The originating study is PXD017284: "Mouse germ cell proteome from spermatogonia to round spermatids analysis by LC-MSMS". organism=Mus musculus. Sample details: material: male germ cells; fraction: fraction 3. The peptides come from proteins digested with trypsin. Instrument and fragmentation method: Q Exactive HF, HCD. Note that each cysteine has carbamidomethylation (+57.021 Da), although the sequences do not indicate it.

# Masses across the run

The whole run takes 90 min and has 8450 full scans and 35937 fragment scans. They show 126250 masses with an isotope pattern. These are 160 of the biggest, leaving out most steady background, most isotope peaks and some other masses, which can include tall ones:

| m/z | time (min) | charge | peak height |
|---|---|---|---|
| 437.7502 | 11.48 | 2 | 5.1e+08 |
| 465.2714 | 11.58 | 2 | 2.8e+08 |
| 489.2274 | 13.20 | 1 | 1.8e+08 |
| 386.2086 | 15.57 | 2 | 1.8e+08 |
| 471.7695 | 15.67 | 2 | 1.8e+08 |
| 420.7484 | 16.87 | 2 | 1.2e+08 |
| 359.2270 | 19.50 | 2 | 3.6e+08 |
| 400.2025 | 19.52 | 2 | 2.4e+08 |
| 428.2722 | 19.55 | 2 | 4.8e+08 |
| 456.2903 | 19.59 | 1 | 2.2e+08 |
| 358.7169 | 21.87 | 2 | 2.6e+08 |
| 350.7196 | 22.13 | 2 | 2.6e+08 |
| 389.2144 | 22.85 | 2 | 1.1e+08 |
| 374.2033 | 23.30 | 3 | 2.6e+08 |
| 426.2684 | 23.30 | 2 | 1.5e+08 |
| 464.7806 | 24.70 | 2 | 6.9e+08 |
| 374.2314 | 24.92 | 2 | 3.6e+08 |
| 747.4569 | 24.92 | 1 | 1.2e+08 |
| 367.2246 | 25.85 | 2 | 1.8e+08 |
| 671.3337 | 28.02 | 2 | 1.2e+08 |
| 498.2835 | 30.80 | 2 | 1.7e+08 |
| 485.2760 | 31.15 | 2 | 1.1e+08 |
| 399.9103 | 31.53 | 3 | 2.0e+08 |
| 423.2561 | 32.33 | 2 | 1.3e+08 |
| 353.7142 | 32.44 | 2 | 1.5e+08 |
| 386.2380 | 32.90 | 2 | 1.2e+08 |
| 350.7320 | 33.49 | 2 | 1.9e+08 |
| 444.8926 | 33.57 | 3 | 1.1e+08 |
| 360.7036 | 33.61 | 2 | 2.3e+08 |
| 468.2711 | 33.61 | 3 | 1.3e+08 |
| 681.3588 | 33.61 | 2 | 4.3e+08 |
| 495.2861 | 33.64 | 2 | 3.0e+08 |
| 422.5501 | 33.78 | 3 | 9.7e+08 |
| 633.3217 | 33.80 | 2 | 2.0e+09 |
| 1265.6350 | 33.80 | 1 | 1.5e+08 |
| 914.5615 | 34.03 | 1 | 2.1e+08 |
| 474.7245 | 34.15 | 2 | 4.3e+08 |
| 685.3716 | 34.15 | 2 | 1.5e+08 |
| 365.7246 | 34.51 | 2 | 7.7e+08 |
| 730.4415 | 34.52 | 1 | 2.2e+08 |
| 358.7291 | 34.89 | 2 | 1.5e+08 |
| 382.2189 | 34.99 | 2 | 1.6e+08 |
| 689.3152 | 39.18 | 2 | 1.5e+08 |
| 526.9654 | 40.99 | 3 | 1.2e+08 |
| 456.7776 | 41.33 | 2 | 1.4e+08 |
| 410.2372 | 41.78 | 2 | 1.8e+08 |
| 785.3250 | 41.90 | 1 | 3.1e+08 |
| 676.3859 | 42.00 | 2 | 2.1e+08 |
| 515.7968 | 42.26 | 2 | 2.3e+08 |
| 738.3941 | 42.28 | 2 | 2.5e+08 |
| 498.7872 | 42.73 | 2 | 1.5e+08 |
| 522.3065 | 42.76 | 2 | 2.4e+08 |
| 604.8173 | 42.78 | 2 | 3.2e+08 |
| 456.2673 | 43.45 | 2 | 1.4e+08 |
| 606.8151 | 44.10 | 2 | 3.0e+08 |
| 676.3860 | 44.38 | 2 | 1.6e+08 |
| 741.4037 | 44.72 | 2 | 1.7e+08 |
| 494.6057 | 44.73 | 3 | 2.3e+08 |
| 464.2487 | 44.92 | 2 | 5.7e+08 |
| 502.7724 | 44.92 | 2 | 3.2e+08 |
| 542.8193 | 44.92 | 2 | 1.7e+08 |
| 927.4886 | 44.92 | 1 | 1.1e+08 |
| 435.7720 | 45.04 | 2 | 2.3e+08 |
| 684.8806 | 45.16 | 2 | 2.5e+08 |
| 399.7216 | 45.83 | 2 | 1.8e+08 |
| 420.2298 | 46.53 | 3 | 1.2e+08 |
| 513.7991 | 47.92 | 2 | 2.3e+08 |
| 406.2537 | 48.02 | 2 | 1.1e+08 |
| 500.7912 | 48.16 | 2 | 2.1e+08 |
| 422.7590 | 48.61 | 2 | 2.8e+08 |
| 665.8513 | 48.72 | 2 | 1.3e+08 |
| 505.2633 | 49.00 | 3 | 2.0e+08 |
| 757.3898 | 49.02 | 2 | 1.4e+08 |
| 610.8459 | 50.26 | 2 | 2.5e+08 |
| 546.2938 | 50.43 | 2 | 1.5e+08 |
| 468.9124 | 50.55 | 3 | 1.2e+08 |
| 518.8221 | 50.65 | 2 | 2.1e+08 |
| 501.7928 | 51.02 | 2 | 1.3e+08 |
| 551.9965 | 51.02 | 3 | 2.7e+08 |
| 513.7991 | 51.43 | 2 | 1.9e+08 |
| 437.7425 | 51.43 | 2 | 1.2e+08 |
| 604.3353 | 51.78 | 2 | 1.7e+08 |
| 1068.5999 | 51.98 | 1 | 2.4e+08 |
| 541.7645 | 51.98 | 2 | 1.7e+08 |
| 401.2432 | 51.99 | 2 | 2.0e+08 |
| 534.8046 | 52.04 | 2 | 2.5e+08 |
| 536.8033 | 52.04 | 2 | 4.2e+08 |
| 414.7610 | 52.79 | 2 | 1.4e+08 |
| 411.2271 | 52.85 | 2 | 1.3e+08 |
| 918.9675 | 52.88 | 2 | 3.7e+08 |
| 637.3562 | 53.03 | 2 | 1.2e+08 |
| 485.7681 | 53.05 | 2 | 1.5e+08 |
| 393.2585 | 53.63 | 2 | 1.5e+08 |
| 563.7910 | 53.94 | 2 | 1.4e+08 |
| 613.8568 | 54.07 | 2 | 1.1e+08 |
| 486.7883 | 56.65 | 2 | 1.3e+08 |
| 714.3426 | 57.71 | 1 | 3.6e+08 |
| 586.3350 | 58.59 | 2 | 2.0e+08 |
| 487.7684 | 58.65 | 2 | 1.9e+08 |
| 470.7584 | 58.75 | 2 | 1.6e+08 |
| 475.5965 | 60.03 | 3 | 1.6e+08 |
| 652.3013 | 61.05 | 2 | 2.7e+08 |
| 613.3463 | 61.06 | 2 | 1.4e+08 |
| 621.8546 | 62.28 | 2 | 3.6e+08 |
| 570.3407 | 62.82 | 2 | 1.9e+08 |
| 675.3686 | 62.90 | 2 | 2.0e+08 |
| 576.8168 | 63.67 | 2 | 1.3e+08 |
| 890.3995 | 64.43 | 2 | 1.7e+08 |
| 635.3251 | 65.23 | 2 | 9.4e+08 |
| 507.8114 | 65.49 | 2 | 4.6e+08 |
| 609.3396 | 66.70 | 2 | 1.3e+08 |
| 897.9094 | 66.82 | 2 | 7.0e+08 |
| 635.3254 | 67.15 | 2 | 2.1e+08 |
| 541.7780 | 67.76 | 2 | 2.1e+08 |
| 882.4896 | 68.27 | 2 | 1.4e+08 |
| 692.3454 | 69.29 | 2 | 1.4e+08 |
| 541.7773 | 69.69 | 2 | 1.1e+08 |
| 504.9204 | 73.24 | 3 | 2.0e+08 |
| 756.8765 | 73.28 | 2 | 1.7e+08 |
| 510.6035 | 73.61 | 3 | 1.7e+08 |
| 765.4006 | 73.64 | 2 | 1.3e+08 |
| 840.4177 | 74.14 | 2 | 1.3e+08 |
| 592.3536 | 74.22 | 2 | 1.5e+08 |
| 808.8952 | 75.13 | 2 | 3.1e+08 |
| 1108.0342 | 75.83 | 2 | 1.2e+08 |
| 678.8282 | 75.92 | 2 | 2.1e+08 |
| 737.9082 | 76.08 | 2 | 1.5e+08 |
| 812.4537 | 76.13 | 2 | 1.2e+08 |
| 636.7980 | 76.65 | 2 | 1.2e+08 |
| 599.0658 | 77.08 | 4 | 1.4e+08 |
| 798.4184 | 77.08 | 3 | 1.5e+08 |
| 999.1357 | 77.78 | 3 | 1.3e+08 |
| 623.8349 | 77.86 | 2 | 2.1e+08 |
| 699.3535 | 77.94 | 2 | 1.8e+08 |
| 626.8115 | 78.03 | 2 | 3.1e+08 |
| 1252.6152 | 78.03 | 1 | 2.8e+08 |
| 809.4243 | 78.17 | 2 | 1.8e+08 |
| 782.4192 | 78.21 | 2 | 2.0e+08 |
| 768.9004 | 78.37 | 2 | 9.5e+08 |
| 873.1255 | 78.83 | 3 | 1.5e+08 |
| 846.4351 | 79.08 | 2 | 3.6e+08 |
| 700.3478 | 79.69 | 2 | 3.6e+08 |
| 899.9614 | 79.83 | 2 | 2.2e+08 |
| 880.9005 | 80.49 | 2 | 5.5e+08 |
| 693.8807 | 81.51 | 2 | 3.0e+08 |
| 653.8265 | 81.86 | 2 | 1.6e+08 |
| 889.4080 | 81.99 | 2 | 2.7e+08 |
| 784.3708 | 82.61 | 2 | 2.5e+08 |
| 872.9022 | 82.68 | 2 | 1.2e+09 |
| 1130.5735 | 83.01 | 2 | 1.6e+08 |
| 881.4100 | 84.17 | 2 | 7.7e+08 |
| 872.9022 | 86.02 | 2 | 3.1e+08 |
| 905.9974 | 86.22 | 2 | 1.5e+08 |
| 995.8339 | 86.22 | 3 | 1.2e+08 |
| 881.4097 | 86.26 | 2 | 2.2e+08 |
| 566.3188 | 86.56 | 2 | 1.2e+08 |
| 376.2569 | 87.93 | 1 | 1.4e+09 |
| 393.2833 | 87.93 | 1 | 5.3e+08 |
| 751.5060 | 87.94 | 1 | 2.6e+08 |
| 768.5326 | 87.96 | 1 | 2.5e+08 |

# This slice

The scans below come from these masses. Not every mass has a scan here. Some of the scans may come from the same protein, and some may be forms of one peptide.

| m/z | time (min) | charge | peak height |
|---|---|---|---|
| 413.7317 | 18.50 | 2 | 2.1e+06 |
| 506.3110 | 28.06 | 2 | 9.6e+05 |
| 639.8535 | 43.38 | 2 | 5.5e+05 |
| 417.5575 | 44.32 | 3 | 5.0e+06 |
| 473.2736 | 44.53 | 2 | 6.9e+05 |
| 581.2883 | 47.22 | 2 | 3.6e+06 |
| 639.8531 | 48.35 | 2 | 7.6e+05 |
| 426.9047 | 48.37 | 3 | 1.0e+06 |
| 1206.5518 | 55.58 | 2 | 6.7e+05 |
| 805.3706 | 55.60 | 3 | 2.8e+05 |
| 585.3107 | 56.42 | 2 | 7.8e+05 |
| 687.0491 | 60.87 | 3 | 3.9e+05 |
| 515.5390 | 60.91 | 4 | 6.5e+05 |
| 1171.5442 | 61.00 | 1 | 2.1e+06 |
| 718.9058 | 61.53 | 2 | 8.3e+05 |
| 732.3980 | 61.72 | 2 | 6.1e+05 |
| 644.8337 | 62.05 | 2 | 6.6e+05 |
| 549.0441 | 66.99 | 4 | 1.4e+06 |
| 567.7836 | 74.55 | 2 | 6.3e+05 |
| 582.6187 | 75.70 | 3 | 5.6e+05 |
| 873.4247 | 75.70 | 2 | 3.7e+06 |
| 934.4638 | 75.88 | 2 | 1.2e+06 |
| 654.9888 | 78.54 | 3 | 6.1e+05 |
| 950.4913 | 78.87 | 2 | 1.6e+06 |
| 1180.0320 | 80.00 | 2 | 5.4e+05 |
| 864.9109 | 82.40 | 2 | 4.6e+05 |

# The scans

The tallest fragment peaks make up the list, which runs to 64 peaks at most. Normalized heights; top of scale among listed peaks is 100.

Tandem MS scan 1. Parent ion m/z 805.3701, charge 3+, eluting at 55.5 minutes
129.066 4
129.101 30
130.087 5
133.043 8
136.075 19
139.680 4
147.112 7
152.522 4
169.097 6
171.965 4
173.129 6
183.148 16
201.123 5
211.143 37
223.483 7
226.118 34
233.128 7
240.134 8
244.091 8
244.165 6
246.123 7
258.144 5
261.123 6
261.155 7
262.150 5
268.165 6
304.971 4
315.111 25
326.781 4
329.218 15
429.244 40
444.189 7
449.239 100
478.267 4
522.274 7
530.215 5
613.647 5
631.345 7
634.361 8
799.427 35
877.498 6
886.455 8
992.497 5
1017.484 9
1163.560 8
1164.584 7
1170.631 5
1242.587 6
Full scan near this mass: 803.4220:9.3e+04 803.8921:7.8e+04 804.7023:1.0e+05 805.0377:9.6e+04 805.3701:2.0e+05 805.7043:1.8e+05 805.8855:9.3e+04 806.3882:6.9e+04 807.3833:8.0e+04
Peak identities: [(129.101, "y(1)-18"), (130.087, "y(1)-17"), (136.075, "immonium Y"), (147.112, "y(1)"), (244.091, "b(3)-18"), (261.155, "y(2)"), (429.244, "y(4)"), (444.189, "int. PQMS"), (631.345, "y(6)"), (799.427, "y(8)"), (886.455, "y(9)"), (1017.484, "y(10)")]
ID: SSSLDMTPYSTPQMSPATTPANK selected as M+2 [90%]
Protein: GTPase-activating protein and VPS9 domain-containing protein 1 (Gapvd1, Q6PAR5)

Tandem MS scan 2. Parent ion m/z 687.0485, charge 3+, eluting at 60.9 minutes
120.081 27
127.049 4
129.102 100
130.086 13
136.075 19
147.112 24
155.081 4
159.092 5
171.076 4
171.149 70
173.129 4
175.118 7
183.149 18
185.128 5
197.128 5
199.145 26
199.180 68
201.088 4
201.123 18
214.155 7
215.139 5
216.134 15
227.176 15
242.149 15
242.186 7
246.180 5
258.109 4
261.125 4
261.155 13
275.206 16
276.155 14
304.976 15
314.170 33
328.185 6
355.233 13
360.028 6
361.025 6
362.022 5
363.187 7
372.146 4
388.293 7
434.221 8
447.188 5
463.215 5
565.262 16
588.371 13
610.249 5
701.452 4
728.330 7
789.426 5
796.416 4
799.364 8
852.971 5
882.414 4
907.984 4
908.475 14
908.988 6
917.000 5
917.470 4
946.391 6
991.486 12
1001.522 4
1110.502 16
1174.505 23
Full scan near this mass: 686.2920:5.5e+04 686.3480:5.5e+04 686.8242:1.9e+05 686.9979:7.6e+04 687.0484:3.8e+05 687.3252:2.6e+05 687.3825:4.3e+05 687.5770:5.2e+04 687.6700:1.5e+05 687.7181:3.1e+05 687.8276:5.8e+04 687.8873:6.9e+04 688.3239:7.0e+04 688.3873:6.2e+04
Peak identities: [(120.081, "immonium F"), (129.102, "y(1)-18"), (130.086, "y(1)-17"), (147.112, "y(1)"), (199.180, "a(2)"), (227.176, "b(2)"), (275.206, "y(2)"), (314.170, "int. EIA"), (355.233, "b(3)"), (388.293, "y(3)"), (588.371, "y(5)"), (701.452, "y(6)"), (796.416, "y(13)(2+)"), (852.971, "y(14)(2+)"), (907.984, "y(15)-18(2+)"), (908.475, "y(15)-17(2+)"), (917.000, "y(15)(2+)")]
ID: LIQLNQEKDFEIAELKK [99%]
Protein: Thyroid hormone receptor interactor 11 (Trip11, E9Q512)

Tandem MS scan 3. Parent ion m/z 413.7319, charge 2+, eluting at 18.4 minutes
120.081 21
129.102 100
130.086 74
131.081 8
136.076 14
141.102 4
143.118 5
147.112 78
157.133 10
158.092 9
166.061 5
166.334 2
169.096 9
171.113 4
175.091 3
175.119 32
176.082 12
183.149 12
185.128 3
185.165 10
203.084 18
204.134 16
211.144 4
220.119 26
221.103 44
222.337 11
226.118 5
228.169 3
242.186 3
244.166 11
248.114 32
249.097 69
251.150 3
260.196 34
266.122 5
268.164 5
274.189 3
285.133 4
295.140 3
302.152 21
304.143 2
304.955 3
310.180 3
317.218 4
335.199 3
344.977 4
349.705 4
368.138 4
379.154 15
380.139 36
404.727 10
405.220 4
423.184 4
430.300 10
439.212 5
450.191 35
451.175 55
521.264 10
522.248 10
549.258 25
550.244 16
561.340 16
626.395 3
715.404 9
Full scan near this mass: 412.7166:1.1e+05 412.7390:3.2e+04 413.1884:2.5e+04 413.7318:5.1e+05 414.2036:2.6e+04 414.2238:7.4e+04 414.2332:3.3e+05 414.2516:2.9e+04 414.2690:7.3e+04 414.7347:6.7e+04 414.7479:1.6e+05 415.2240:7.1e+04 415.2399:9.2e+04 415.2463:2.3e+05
Peak identities: [(129.102, "y(1)-18"), (130.086, "y(1)-17"), (143.118, "int. AV-28"), (147.112, "y(1)"), (171.113, "int. AV"), (175.091, "int. MA-28"), (203.084, "int. MA"), (242.186, "y(2)-18"), (248.114, "b(2)-18"), (249.097, "b(2)-17"), (260.196, "y(2)"), (266.122, "b(2)"), (302.152, "int. MAV"), (349.705, "y(6)(2+)"), (379.154, "b(3)-18"), (380.139, "b(3)-17"), (404.727, "precursor-18(2+)"), (405.220, "precursor-17(2+)"), (430.300, "y(4)"), (439.212, "int. HMAV"), (450.191, "b(4)-18"), (451.175, "b(4)-17"), (549.258, "b(5)-18"), (550.244, "b(5)-17"), (561.340, "y(5)")]
ID: QHMAVLK [95%]
Protein: N-chimaerin (Chn1, Q91V57)

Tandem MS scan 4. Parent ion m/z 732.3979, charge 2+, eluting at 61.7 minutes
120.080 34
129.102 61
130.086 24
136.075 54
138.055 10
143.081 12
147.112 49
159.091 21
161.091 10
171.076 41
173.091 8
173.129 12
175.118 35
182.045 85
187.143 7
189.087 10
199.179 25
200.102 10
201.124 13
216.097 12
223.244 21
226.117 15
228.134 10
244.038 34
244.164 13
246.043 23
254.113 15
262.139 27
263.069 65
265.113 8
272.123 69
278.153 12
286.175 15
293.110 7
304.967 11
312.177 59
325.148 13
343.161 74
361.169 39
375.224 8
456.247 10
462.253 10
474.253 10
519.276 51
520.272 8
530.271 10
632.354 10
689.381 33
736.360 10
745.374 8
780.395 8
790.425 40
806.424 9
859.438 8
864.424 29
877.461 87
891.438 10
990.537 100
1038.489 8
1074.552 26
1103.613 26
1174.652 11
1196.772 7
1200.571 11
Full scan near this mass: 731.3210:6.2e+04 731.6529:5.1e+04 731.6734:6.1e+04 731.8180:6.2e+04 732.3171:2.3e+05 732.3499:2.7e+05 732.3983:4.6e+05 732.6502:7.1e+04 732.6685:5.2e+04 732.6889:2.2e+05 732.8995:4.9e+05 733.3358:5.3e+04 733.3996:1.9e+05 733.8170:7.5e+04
Peak identities: [(129.102, "y(1)-18"), (130.086, "y(1)-17"), (147.112, "y(1)"), (161.091, "a(2)"), (171.076, "b(2)-18"), (173.091, "int. TA"), (173.129, "int. LS-28"), (189.087, "b(2)"), (201.124, "int. LS"), (228.134, "int. GIG"), (262.139, "y(2)"), (272.123, "b(3)-18"), (286.175, "int. TAI"), (343.161, "b(4)-18"), (361.169, "b(4)"), (375.224, "y(3)"), (456.247, "b(5)-18"), (462.253, "y(4)"), (474.253, "b(5)"), (519.276, "y(5)"), (632.354, "y(6)"), (689.381, "y(7)"), (790.425, "y(8)"), (859.438, "y(9)-18"), (877.461, "y(9)"), (990.537, "y(10)"), (1103.613, "y(11)"), (1174.652, "y(12)")]
ID: TSTAILSTGIGSLDK [99%]
Protein: DNA repair protein RAD51 homolog 4 (Rad51d, O55230)

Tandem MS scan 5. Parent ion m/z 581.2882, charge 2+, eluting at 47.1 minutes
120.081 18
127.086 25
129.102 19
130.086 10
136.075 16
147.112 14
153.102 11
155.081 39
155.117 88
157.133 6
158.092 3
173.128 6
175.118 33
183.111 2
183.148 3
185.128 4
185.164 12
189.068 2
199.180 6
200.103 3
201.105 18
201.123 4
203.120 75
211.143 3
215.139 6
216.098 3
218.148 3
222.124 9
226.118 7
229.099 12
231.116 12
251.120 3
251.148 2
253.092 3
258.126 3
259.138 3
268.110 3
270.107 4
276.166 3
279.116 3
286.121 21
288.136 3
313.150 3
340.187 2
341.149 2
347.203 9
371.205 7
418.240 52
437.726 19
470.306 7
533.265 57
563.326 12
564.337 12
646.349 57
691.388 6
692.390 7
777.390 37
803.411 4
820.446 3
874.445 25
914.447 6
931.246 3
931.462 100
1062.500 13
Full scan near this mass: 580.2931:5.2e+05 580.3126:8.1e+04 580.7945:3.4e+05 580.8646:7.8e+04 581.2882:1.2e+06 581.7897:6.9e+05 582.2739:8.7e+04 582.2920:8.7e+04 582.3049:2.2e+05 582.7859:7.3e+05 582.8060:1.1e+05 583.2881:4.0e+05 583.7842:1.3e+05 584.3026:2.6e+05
Peak identities: [(127.086, "int. GP-28"), (155.081, "int. GP"), (158.092, "y(1)-17"), (175.118, "y(1)"), (189.068, "int. MG"), (201.105, "int. PM-28"), (203.120, "a(2)"), (229.099, "int. PM"), (231.116, "b(2)"), (259.138, "y(2)-17"), (276.166, "y(2)"), (286.121, "int. MGP"), (288.136, "b(3)"), (347.203, "y(3)"), (418.240, "y(4)"), (437.726, "y(8)(2+)"), (533.265, "y(5)"), (646.349, "y(6)"), (777.390, "y(7)"), (874.445, "y(8)"), (914.447, "y(9)-17"), (931.462, "y(9)"), (1062.500, "y(10)")]
ID: VMGPMLDAATR [99%]
Protein: DNA-directed RNA polymerase III subunit RPC2 (Polr3b, P59470)

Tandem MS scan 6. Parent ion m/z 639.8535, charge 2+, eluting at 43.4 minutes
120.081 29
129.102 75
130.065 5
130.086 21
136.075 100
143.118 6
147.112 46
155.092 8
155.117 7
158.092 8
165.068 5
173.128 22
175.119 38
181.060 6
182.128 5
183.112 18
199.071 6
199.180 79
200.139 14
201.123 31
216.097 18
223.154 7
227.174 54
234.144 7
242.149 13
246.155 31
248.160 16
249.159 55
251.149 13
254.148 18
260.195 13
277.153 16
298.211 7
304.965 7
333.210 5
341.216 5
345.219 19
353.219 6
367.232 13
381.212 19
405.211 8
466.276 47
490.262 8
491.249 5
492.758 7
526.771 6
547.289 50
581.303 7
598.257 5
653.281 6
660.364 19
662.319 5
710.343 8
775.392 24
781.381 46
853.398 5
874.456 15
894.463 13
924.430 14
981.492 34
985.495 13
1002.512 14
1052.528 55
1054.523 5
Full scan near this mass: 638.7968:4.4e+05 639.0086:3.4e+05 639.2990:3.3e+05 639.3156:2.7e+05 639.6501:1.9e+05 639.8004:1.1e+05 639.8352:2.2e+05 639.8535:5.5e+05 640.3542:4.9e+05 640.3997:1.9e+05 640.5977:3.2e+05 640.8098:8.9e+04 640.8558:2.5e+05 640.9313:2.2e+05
Peak identities: [(129.102, "y(1)-18"), (130.086, "y(1)-17"), (136.075, "immonium Y"), (147.112, "y(1)"), (173.128, "int. SI-28"), (183.112, "int. SI-18"), (199.180, "a(2)"), (201.123, "int. SI"), (227.174, "b(2)"), (298.211, "b(3)"), (367.232, "b(4)-18"), (466.276, "y(3)"), (491.249, "y(8)(2+)"), (526.771, "y(9)(2+)"), (581.303, "y(4)"), (710.343, "y(5)"), (781.381, "y(6)"), (894.463, "y(7)"), (981.492, "y(8)"), (1052.528, "y(9)")]
ID: LLASIAEDYRK [99%]
Protein: GTPase-activating protein and VPS9 domain-containing protein 1 (Gapvd1, Q6PAR5)

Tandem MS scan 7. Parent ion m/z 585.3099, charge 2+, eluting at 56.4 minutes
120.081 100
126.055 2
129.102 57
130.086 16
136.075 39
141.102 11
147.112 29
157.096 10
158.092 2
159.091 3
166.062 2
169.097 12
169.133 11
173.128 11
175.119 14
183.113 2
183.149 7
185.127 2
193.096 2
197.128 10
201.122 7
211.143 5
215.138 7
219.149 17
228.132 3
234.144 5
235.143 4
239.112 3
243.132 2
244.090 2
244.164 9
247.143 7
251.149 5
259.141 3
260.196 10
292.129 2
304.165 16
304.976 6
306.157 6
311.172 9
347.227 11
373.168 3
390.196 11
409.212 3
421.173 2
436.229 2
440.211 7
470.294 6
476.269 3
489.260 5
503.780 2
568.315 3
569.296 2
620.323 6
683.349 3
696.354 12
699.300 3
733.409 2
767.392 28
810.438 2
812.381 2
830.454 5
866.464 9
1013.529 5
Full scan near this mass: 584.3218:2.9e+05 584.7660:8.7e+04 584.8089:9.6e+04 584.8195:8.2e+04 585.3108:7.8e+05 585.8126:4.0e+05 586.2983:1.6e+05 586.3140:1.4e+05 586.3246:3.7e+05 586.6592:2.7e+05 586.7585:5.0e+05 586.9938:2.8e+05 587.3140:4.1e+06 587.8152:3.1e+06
Peak identities: [(120.081, "immonium F"), (129.102, "a(2)"), (130.086, "y(1)-17"), (136.075, "immonium Y"), (147.112, "y(1)"), (157.096, "b(2)"), (173.128, "int. SL-28"), (183.113, "int. SL-18"), (201.122, "int. SL"), (219.149, "int. VF-28"), (228.132, "int. VAG"), (247.143, "int. VF"), (260.196, "y(2)"), (292.129, "int. AGY"), (304.165, "b(3)"), (347.227, "y(3)"), (421.173, "int. AGYE"), (476.269, "y(4)"), (696.354, "y(6)"), (767.392, "y(7)"), (866.464, "y(8)"), (1013.529, "y(9)")]
ID: GVFVAGYESLK [99%]
Protein: Integrator complex assembly factor WDR73 (Wdr73, Q9CWR1)

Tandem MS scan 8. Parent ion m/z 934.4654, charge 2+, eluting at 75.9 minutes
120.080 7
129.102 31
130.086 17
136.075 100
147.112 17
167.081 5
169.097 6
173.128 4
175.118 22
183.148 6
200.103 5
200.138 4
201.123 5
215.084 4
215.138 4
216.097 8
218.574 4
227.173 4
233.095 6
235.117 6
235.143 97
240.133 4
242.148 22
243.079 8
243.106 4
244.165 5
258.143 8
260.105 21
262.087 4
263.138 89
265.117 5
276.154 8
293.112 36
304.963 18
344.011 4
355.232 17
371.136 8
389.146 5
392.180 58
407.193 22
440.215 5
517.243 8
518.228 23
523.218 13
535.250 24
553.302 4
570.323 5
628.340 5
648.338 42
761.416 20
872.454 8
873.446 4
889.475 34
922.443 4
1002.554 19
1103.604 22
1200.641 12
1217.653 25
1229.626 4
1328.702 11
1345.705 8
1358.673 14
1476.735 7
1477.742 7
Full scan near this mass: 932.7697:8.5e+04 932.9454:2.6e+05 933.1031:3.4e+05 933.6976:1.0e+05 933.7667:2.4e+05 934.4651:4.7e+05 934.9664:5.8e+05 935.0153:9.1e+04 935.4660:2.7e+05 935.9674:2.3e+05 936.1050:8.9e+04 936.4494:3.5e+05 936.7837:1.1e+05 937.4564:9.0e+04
Peak identities: [(129.102, "y(1)-18"), (130.086, "y(1)-17"), (136.075, "immonium Y"), (147.112, "y(1)"), (215.138, "int. TI"), (216.097, "int. NT"), (227.173, "int. IL"), (235.143, "a(2)"), (242.148, "int. IQ"), (243.106, "int. QN"), (258.143, "y(2)-18"), (260.105, "int. MQ"), (263.138, "b(2)"), (265.117, "int. YE-28"), (276.154, "y(2)"), (293.112, "int. YE"), (355.232, "int. IQI"), (371.136, "int. EMQ-18"), (389.146, "int. EMQ"), (392.180, "b(3)"), (407.193, "y(3)"), (517.243, "y(4)-18"), (518.228, "y(4)-17"), (523.218, "b(4)"), (535.250, "y(4)"), (648.338, "y(5)"), (761.416, "y(6)"), (872.454, "y(7)-17"), (889.475, "y(7)"), (1002.554, "y(8)"), (1103.604, "y(9)"), (1217.653, "y(10)"), (1345.705, "y(11)"), (1476.735, "y(12)"), (1477.742, "y(12) M+1")]
ID: VYEMQNTIQILQMEK [99%]
Protein: Thyroid hormone receptor interactor 11 (Trip11, E9Q512)

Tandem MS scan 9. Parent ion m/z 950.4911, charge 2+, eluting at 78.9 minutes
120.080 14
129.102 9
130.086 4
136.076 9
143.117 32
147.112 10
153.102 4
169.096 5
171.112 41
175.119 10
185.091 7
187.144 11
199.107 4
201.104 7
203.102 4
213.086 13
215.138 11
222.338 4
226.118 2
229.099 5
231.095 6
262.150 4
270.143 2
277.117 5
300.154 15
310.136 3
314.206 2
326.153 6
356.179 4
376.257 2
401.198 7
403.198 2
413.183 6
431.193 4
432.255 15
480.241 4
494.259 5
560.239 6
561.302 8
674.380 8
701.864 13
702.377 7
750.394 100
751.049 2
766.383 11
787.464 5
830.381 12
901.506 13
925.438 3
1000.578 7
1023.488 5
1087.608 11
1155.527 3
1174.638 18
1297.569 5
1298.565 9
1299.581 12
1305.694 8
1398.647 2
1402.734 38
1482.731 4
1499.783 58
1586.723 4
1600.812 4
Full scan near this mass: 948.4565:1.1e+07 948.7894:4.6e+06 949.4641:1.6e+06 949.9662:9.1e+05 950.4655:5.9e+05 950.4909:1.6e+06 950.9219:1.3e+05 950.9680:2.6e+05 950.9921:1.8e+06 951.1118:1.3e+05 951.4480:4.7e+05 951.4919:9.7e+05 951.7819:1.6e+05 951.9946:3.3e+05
Peak identities: [(143.117, "a(2)"), (153.102, "b(2)-18"), (171.112, "b(2)"), (175.119, "y(1)"), (199.107, "int. TP"), (201.104, "int. PM-28"), (203.102, "int. ET-28"), (213.086, "int. ET-18"), (229.099, "int. PM"), (231.095, "int. ET"), (262.150, "y(2)"), (300.154, "b(3)"), (326.153, "int. PPM"), (401.198, "b(4)"), (413.183, "int. PPMS"), (432.255, "y(4)"), (480.241, "b(5)-18"), (561.302, "y(5)"), (674.380, "y(6)"), (701.864, "y(13)(2+)"), (750.394, "y(14)(2+)"), (787.464, "y(7)"), (901.506, "y(8)"), (1000.578, "y(9)"), (1087.608, "y(10)"), (1174.638, "y(11)"), (1402.734, "y(13)"), (1499.783, "y(14)")]
ID: AVETPPMSSVNLLEGLSR [99%]
Protein: GTPase-activating protein and VPS9 domain-containing protein 1 (Gapvd1, Q6PAR5)

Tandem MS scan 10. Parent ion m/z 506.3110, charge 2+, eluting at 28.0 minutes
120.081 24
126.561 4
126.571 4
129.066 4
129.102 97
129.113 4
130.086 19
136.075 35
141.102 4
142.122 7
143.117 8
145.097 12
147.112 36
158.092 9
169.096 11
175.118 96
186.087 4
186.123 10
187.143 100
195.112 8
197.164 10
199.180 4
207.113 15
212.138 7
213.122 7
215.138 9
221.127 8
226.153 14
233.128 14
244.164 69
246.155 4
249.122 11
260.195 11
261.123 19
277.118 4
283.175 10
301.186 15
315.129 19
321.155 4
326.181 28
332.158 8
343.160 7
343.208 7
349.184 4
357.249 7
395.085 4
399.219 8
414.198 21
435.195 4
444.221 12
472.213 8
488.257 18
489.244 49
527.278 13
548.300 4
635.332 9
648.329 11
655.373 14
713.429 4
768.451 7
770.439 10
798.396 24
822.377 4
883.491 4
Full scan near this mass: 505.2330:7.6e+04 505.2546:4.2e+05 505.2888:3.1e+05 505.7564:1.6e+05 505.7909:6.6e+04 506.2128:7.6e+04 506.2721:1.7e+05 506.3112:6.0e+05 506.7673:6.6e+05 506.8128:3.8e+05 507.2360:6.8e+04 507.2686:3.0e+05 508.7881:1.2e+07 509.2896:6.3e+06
Peak identities: [(129.102, "y(1)-18"), (130.086, "y(1)-17"), (147.112, "y(1)"), (226.153, "y(2)-18"), (244.164, "y(2)"), (357.249, "y(3)"), (655.373, "b(6)"), (768.451, "b(7)"), (770.439, "y(7)")]
ID: KIGNIEIPK [65%] or KIADQVIPK [10%]
More than one peptide fits the precursor and some of the fragments.

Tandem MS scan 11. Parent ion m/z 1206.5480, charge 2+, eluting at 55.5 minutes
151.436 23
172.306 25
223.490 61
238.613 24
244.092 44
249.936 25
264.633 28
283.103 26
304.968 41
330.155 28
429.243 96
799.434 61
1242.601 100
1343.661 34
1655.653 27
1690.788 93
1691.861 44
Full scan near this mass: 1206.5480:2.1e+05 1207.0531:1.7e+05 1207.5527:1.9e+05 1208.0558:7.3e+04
Peak identities: [(244.092, "b(3)-18"), (429.243, "y(4)"), (799.434, "y(8)"), (1242.601, "y(12)"), (1343.661, "y(13)"), (1690.788, "y(16)")]
ID: SSSLDMTPYSTPQMSPATTPANK [60%]
Protein: GTPase-activating protein and VPS9 domain-containing protein 1 (Gapvd1, Q6PAR5), if the peptide is right

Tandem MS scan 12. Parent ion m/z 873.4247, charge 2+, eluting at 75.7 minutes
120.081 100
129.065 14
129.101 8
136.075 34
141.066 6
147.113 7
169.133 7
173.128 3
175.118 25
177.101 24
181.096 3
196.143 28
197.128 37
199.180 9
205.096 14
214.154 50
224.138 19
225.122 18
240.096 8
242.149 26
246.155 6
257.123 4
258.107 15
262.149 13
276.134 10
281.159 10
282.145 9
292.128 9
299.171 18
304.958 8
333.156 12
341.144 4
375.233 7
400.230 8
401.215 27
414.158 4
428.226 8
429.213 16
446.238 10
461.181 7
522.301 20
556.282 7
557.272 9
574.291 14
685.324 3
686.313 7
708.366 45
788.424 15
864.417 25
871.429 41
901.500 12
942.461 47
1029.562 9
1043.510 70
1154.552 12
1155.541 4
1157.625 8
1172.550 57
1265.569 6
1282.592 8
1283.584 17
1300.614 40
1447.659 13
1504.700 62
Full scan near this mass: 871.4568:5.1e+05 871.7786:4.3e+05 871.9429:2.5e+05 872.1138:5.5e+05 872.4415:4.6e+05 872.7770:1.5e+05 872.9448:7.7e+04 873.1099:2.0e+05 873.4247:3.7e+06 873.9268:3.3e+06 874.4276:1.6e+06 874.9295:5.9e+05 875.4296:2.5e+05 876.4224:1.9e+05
Peak identities: [(120.081, "immonium F"), (136.075, "immonium Y"), (175.118, "y(1)"), (177.101, "int. GF-28"), (205.096, "int. GF"), (214.154, "a(2)"), (224.138, "b(2)-18"), (225.122, "b(2)-17"), (240.096, "int. QE-18"), (242.149, "b(2)"), (258.107, "int. QE"), (262.149, "y(2)"), (276.134, "int. FQ"), (281.159, "b(3)-18"), (282.145, "b(3)-17"), (292.128, "int. AYG"), (299.171, "b(3)"), (333.156, "int. GFQ"), (375.233, "y(3)"), (428.226, "b(4)-18"), (429.213, "b(4)-17"), (446.238, "b(4)"), (522.301, "y(4)"), (556.282, "b(5)-18"), (557.272, "b(5)-17"), (574.291, "b(5)"), (685.324, "b(6)-18"), (686.313, "b(6)-17"), (708.366, "y(6)"), (864.417, "precursor-18(2+)"), (871.429, "y(7)"), (942.461, "y(8)"), (1043.510, "y(9)"), (1154.552, "y(10)-18"), (1155.541, "y(10)-17"), (1172.550, "y(10)"), (1282.592, "y(11)-18"), (1283.584, "y(11)-17"), (1300.614, "y(11)"), (1504.700, "y(13)")]
ID: QLGFQETAYGEFLSR [99%]
Protein: GTPase-activating protein and VPS9 domain-containing protein 1 (Gapvd1, Q6PAR5)

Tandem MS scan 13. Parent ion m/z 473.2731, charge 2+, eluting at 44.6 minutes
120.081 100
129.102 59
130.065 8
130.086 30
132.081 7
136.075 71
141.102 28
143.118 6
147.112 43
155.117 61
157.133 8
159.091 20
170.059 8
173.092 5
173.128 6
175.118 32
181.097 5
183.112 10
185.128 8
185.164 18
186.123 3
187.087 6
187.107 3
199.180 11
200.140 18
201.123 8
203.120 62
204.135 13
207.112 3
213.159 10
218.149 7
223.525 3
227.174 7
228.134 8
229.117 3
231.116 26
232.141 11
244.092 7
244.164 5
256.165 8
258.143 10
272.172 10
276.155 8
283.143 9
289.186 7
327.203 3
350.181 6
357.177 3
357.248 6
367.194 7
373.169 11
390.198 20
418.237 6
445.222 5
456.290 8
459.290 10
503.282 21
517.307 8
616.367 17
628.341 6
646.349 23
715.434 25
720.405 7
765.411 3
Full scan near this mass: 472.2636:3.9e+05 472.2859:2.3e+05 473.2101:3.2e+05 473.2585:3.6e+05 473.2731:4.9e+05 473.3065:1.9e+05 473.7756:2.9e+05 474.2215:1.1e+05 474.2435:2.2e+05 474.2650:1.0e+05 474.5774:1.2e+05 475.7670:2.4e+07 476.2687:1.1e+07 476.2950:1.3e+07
Peak identities: [(129.102, "y(1)-18"), (130.086, "y(1)-17"), (147.112, "y(1)"), (203.120, "a(2)"), (231.116, "b(2)"), (258.143, "y(2)-18"), (276.155, "y(2)"), (357.177, "int. LNE"), (373.169, "y(3)-17"), (390.198, "y(3)"), (503.282, "y(4)"), (616.367, "y(5)"), (715.434, "y(6)")]
ID: VMVILNEK [99%]
Protein: Thyroid hormone receptor interactor 11 (Trip11, E9Q512)

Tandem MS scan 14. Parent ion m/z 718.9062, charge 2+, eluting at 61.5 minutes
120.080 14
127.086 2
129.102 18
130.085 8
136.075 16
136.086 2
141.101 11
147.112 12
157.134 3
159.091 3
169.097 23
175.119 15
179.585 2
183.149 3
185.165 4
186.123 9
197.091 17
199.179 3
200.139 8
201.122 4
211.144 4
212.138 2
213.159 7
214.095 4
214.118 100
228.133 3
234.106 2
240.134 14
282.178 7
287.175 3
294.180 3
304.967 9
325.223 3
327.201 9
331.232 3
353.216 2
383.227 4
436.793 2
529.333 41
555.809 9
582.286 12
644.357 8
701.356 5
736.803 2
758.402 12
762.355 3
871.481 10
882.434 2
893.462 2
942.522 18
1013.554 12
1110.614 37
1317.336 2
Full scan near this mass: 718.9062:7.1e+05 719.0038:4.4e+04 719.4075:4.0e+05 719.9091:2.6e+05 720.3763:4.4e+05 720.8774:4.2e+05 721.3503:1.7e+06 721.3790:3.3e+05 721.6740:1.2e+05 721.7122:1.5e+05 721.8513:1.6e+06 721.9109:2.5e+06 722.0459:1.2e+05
Peak identities: [(129.102, "y(1)-18"), (130.085, "y(1)-17"), (141.101, "int. PA-28"), (147.112, "y(1)"), (169.097, "int. PA"), (183.149, "int. LP-28"), (186.123, "a(2)"), (197.091, "b(2)-17"), (200.139, "y(2)-18"), (201.122, "y(2)-17"), (211.144, "int. LP"), (214.118, "b(2)"), (228.133, "int. NL"), (240.134, "int. PAA"), (282.178, "int. LPA"), (327.201, "b(3)"), (331.232, "y(3)"), (353.216, "int. LPAA"), (383.227, "int. PTLA"), (529.333, "y(5)"), (555.809, "y(11)(2+)"), (582.286, "int. PAALND"), (644.357, "y(6)"), (758.402, "y(7)"), (871.481, "y(8)"), (942.522, "y(9)"), (1013.554, "y(10)"), (1110.614, "y(11)")]
ID: VNLPAALNDPTLAK [99%]
Protein: Vacuolar protein sorting-associated protein 54 (Vps54, Q5SPW0)

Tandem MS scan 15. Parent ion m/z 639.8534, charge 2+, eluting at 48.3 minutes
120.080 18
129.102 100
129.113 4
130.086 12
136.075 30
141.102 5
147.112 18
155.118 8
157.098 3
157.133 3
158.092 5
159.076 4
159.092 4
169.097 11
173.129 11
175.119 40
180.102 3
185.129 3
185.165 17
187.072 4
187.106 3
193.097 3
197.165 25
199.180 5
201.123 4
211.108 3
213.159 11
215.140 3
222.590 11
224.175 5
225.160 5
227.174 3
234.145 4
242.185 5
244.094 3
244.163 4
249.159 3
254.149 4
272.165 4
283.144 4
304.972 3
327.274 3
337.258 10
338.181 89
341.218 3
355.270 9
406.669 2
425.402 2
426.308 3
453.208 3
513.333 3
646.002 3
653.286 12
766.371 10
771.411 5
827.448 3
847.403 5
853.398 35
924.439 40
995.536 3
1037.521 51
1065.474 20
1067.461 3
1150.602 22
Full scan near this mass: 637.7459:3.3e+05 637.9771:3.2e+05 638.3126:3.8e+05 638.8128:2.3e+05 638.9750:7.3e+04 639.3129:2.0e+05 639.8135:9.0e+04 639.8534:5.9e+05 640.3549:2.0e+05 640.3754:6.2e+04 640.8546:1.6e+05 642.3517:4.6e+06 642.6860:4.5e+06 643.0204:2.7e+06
Peak identities: [(129.113, "immonium R"), (136.075, "immonium Y"), (157.133, "int. LA-28"), (158.092, "y(1)-17"), (159.076, "int. AS"), (173.129, "int. SI-28"), (175.119, "y(1)"), (185.129, "int. LA"), (199.180, "int. LL-28"), (201.123, "int. SI"), (224.175, "b(2)-18"), (225.160, "b(2)-17"), (227.174, "int. LL"), (242.185, "b(2)"), (327.274, "a(3)"), (337.258, "b(3)-18"), (338.181, "y(2)"), (355.270, "b(3)"), (426.308, "b(4)"), (453.208, "y(3)"), (513.333, "b(5)"), (653.286, "y(5)"), (766.371, "y(6)"), (853.398, "y(7)"), (924.439, "y(8)"), (1037.521, "y(9)"), (1150.602, "y(10)")]
ID: KLLASIAEDYR [99%]
Protein: GTPase-activating protein and VPS9 domain-containing protein 1 (Gapvd1, Q6PAR5)

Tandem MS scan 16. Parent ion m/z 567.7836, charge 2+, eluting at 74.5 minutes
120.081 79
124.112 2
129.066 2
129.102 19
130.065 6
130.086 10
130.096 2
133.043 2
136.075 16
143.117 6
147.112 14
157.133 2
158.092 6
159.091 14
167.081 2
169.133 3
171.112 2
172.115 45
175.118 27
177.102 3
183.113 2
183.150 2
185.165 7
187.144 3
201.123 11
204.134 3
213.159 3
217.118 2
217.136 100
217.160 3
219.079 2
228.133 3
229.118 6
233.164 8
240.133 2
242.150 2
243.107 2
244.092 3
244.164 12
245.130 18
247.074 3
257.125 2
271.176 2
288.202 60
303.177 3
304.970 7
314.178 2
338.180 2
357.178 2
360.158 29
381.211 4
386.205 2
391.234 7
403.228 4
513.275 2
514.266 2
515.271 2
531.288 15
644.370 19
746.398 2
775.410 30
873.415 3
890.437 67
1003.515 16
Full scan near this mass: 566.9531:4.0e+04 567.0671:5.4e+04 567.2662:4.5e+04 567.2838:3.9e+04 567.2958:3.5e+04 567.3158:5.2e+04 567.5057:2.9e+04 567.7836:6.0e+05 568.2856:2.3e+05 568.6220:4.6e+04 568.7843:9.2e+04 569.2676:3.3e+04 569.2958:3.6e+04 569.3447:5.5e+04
Peak identities: [(158.092, "y(1)-17"), (175.118, "y(1)"), (201.123, "int. LD-28"), (217.136, "a(2)"), (219.079, "int. DM-28"), (229.118, "int. LD"), (242.150, "int. LQ"), (244.092, "int. QD"), (245.130, "b(2)"), (247.074, "int. DM"), (271.176, "y(2)-17"), (288.202, "y(2)"), (314.178, "y(5)-17(2+)"), (357.178, "int. LQD"), (360.158, "b(3)"), (386.205, "y(3)-17"), (403.228, "y(3)"), (513.275, "y(4)-18"), (531.288, "y(4)"), (644.370, "y(5)"), (775.410, "y(6)"), (873.415, "y(7)-17"), (890.437, "y(7)"), (1003.515, "y(8)")]
ID: MLDMLQDLR [99%]
Protein: DNA repair protein RAD51 homolog 4 (Rad51d, O55230)

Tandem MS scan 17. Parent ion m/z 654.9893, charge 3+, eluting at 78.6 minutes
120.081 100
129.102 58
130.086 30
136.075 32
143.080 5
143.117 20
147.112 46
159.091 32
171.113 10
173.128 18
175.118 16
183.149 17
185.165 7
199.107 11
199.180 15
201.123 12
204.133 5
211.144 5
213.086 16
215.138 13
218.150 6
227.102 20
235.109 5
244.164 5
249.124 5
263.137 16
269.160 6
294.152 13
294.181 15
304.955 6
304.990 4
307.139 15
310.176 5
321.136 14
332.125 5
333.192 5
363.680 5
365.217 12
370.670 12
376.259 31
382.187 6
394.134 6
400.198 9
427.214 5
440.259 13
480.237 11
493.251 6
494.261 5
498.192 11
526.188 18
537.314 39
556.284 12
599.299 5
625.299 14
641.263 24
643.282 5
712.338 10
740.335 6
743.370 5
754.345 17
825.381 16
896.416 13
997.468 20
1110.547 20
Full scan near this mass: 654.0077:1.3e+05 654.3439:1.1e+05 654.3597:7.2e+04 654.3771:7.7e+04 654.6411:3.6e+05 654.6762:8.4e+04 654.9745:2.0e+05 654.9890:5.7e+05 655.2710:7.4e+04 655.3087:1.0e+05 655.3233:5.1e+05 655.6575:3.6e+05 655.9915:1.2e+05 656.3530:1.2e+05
Peak identities: [(120.081, "immonium F"), (129.102, "y(1)-18"), (130.086, "y(1)-17"), (147.112, "y(1)"), (183.149, "a(2)"), (211.144, "b(2)"), (294.181, "y(2)"), (332.125, "int. AEM"), (365.217, "y(3)"), (427.214, "b(8)(2+)"), (494.261, "y(4)"), (625.299, "y(5)"), (641.263, "int. PN(deam)FGSH"), (754.345, "b(7)"), (825.381, "y(7)"), (896.416, "y(8)"), (997.468, "y(9)"), (1110.547, "y(10)")]
ID: LPN(deam)FGSHVLTAAEMEAFK [90%]
Protein: GTPase-activating protein and VPS9 domain-containing protein 1 (Gapvd1, Q6PAR5)

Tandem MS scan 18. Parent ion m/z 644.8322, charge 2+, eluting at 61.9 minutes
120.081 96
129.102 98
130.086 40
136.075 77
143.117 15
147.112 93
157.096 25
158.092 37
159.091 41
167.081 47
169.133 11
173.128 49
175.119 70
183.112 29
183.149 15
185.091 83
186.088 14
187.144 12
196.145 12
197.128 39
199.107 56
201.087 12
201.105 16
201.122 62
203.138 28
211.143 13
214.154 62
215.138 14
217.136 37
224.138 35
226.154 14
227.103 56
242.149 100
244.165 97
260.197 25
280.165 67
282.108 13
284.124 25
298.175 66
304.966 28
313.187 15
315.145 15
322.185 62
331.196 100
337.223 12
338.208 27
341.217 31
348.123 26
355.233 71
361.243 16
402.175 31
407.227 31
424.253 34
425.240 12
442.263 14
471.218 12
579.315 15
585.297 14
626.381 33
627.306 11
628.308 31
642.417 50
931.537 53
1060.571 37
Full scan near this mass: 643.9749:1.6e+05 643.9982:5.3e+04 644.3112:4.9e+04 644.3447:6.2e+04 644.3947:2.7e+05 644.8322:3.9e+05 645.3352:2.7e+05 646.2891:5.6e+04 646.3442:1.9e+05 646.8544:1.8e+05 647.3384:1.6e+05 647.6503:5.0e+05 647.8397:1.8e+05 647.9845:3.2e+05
Peak identities: [(129.102, "y(1)-18"), (130.086, "y(1)-17"), (147.112, "y(1)"), (201.105, "a(2)"), (260.197, "y(2)"), (361.243, "y(3)"), (579.315, "y(11)(2+)"), (642.417, "y(6)"), (931.537, "y(9)"), (1060.571, "y(10)")]
ID: MPEGMTPLATLK [90%]
Protein: Rhophilin-2 (Rhpn2, Q8BWR8)

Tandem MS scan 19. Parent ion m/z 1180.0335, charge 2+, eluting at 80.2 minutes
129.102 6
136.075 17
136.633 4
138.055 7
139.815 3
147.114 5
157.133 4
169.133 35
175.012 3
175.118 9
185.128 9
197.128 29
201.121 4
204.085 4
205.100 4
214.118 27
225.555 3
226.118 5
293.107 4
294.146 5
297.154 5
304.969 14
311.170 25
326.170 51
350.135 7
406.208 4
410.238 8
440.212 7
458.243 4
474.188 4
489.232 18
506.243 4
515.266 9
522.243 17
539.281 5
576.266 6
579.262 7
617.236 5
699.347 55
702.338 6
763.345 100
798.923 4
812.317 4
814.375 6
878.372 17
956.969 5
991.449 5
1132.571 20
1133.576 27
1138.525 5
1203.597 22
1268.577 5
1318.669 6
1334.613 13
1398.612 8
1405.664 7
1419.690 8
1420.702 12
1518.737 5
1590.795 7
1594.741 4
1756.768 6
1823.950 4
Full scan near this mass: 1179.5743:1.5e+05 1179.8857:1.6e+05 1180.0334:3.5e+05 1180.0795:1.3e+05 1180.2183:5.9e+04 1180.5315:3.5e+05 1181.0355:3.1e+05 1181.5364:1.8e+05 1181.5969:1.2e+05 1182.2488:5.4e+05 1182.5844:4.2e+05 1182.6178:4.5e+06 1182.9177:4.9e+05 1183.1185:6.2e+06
Peak identities: [(129.102, "y(1)-18"), (136.075, "immonium Y"), (147.114, "y(1)"), (214.118, "b(2)"), (294.146, "y(2)"), (311.170, "b(3)"), (326.170, "int. PVE"), (410.238, "b(4)"), (440.212, "int. NPVE"), (458.243, "y(4)-64"), (489.232, "int. PVEY"), (515.266, "y(5)-64"), (522.243, "y(4)"), (539.281, "b(5)"), (576.266, "int. PVEYS"), (579.262, "y(5)"), (617.236, "int. PSGPMM(ox)"), (699.347, "y(7)-64"), (702.338, "b(6)"), (763.345, "y(7)"), (814.375, "y(8)-64"), (878.372, "y(8)"), (991.449, "y(9)"), (1138.525, "y(10)"), (1334.613, "y(12)-64"), (1398.612, "y(12)")]
ID: VNPVEYSTAMEFLDPSGPMM(ox)K [85%] or VNPVEYSTAMEFLDPSGPM(ox)MK [15%]
The site of the modification is ambiguous.
Protein: Sphingomyelin phosphodiesterase 4 (Smpd4, Q6ZPR5)

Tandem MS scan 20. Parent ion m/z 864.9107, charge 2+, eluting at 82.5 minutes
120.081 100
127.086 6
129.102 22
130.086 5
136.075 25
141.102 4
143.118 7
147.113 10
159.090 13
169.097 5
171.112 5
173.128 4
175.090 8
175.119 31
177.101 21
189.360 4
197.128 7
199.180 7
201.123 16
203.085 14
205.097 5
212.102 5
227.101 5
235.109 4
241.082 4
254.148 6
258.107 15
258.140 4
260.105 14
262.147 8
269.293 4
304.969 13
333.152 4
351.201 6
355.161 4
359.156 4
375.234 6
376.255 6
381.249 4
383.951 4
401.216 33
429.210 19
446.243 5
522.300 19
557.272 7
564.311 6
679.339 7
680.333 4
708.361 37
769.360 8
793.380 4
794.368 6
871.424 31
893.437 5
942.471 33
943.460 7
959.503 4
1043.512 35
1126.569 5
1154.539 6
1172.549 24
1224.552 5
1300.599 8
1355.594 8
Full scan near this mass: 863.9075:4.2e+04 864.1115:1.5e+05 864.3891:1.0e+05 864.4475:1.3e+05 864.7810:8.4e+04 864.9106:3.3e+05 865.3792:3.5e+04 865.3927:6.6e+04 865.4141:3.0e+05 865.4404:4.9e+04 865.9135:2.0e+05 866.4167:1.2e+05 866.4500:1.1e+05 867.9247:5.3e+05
Compared with scan 12, the neutral mass is about 17.03 Da lighter. The peaks in common include that scan's y(3), y(4), y(6), y(7), y(8), y(9), y(10) and y(11). Shifted by that mass: that scan's b(4) to 429.210, b(5) to 557.272.
Peak identities: [(120.081, "immonium F"), (136.075, "immonium Y"), (143.118, "int. LG-28"), (171.112, "int. LG"), (173.128, "int. LS-28"), (175.119, "y(1)"), (177.101, "int. GF-28"), (197.128, "a(2)"), (201.123, "int. LS"), (205.097, "int. GF"), (254.148, "a(3)"), (258.107, "int. QE"), (262.147, "y(2)"), (333.152, "int. GFQ"), (359.156, "int. QET"), (375.234, "y(3)"), (401.216, "a(4)"), (429.210, "b(4)"), (522.300, "y(4)"), (557.272, "b(5)"), (708.361, "y(6)"), (769.360, "b(7)-18"), (871.424, "y(7)"), (942.471, "y(8)"), (1043.512, "y(9)"), (1154.539, "y(10)-18"), (1172.549, "y(10)"), (1300.599, "y(11)")]
ID: (pyro)-QLGFQETAYGEFLSR [99%]
Protein: GTPase-activating protein and VPS9 domain-containing protein 1 (Gapvd1, Q6PAR5)

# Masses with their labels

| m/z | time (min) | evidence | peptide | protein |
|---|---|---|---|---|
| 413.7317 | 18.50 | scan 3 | QHMAVLK | Chn1 |
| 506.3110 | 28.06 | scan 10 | KIGNIEIPK (uncertain) | - |
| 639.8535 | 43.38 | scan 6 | LLASIAEDYRK | Gapvd1 |
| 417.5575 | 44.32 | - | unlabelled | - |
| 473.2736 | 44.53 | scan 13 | VMVILNEK | Trip11 |
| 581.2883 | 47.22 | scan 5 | VMGPMLDAATR | Polr3b |
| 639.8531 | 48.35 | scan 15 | KLLASIAEDYR | Gapvd1 |
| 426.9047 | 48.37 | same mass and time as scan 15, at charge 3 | KLLASIAEDYR | Gapvd1 |
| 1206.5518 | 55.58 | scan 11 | SSSLDMTPYSTPQMSPATTPANK (uncertain) | Gapvd1, if the peptide is right |
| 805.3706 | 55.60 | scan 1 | SSSLDMTPYSTPQMSPATTPANK selected as M+2 | Gapvd1 |
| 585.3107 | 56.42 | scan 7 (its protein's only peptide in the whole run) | GVFVAGYESLK | Wdr73 (rests on one peptide) |
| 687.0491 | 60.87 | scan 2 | LIQLNQEKDFEIAELKK | Trip11 |
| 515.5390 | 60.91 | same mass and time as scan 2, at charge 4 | LIQLNQEKDFEIAELKK | Trip11 |
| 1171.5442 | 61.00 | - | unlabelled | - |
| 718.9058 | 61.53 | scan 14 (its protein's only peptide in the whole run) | VNLPAALNDPTLAK | Vps54 (rests on one peptide) |
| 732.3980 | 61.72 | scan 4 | TSTAILSTGIGSLDK | Rad51d |
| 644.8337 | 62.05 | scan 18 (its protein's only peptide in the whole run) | MPEGMTPLATLK | Rhpn2 (rests on one peptide) |
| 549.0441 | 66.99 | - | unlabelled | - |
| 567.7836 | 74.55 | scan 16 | MLDMLQDLR | Rad51d |
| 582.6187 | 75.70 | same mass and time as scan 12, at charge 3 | QLGFQETAYGEFLSR | Gapvd1 |
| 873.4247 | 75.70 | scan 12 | QLGFQETAYGEFLSR | Gapvd1 |
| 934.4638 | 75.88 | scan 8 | VYEMQNTIQILQMEK | Trip11 |
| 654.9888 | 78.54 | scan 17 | LPN(deam)FGSHVLTAAEMEAFK | Gapvd1 |
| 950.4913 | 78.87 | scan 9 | AVETPPMSSVNLLEGLSR | Gapvd1 |
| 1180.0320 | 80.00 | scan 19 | VNPVEYSTAMEFLDPSGPMM(ox)K (site uncertain) | Smpd4 |
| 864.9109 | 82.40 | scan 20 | (pyro)-QLGFQETAYGEFLSR | Gapvd1 |

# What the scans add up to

- Scans 1, 6, 9, 12, 15, 17 and 20: 6 peptides of GTPase-activating protein and VPS9 domain-containing protein 1 (Gapvd1, Q6PAR5). These scans cover residues 88-102, 387-404, 452-474, 871-888 and 1178-1189 of its 1458 residues. Scan 11 may belong here too.
- Scans 2, 8 and 13: 3 peptides of Thyroid hormone receptor interactor 11 (Trip11, E9Q512). These scans cover residues 287-301, 761-777 and 1098-1105 of its 1976 residues.
- Scans 4 and 16: 2 peptides of DNA repair protein RAD51 homolog 4 (Rad51d, O55230). These scans cover residues 77-91 and 178-186 of its 329 residues.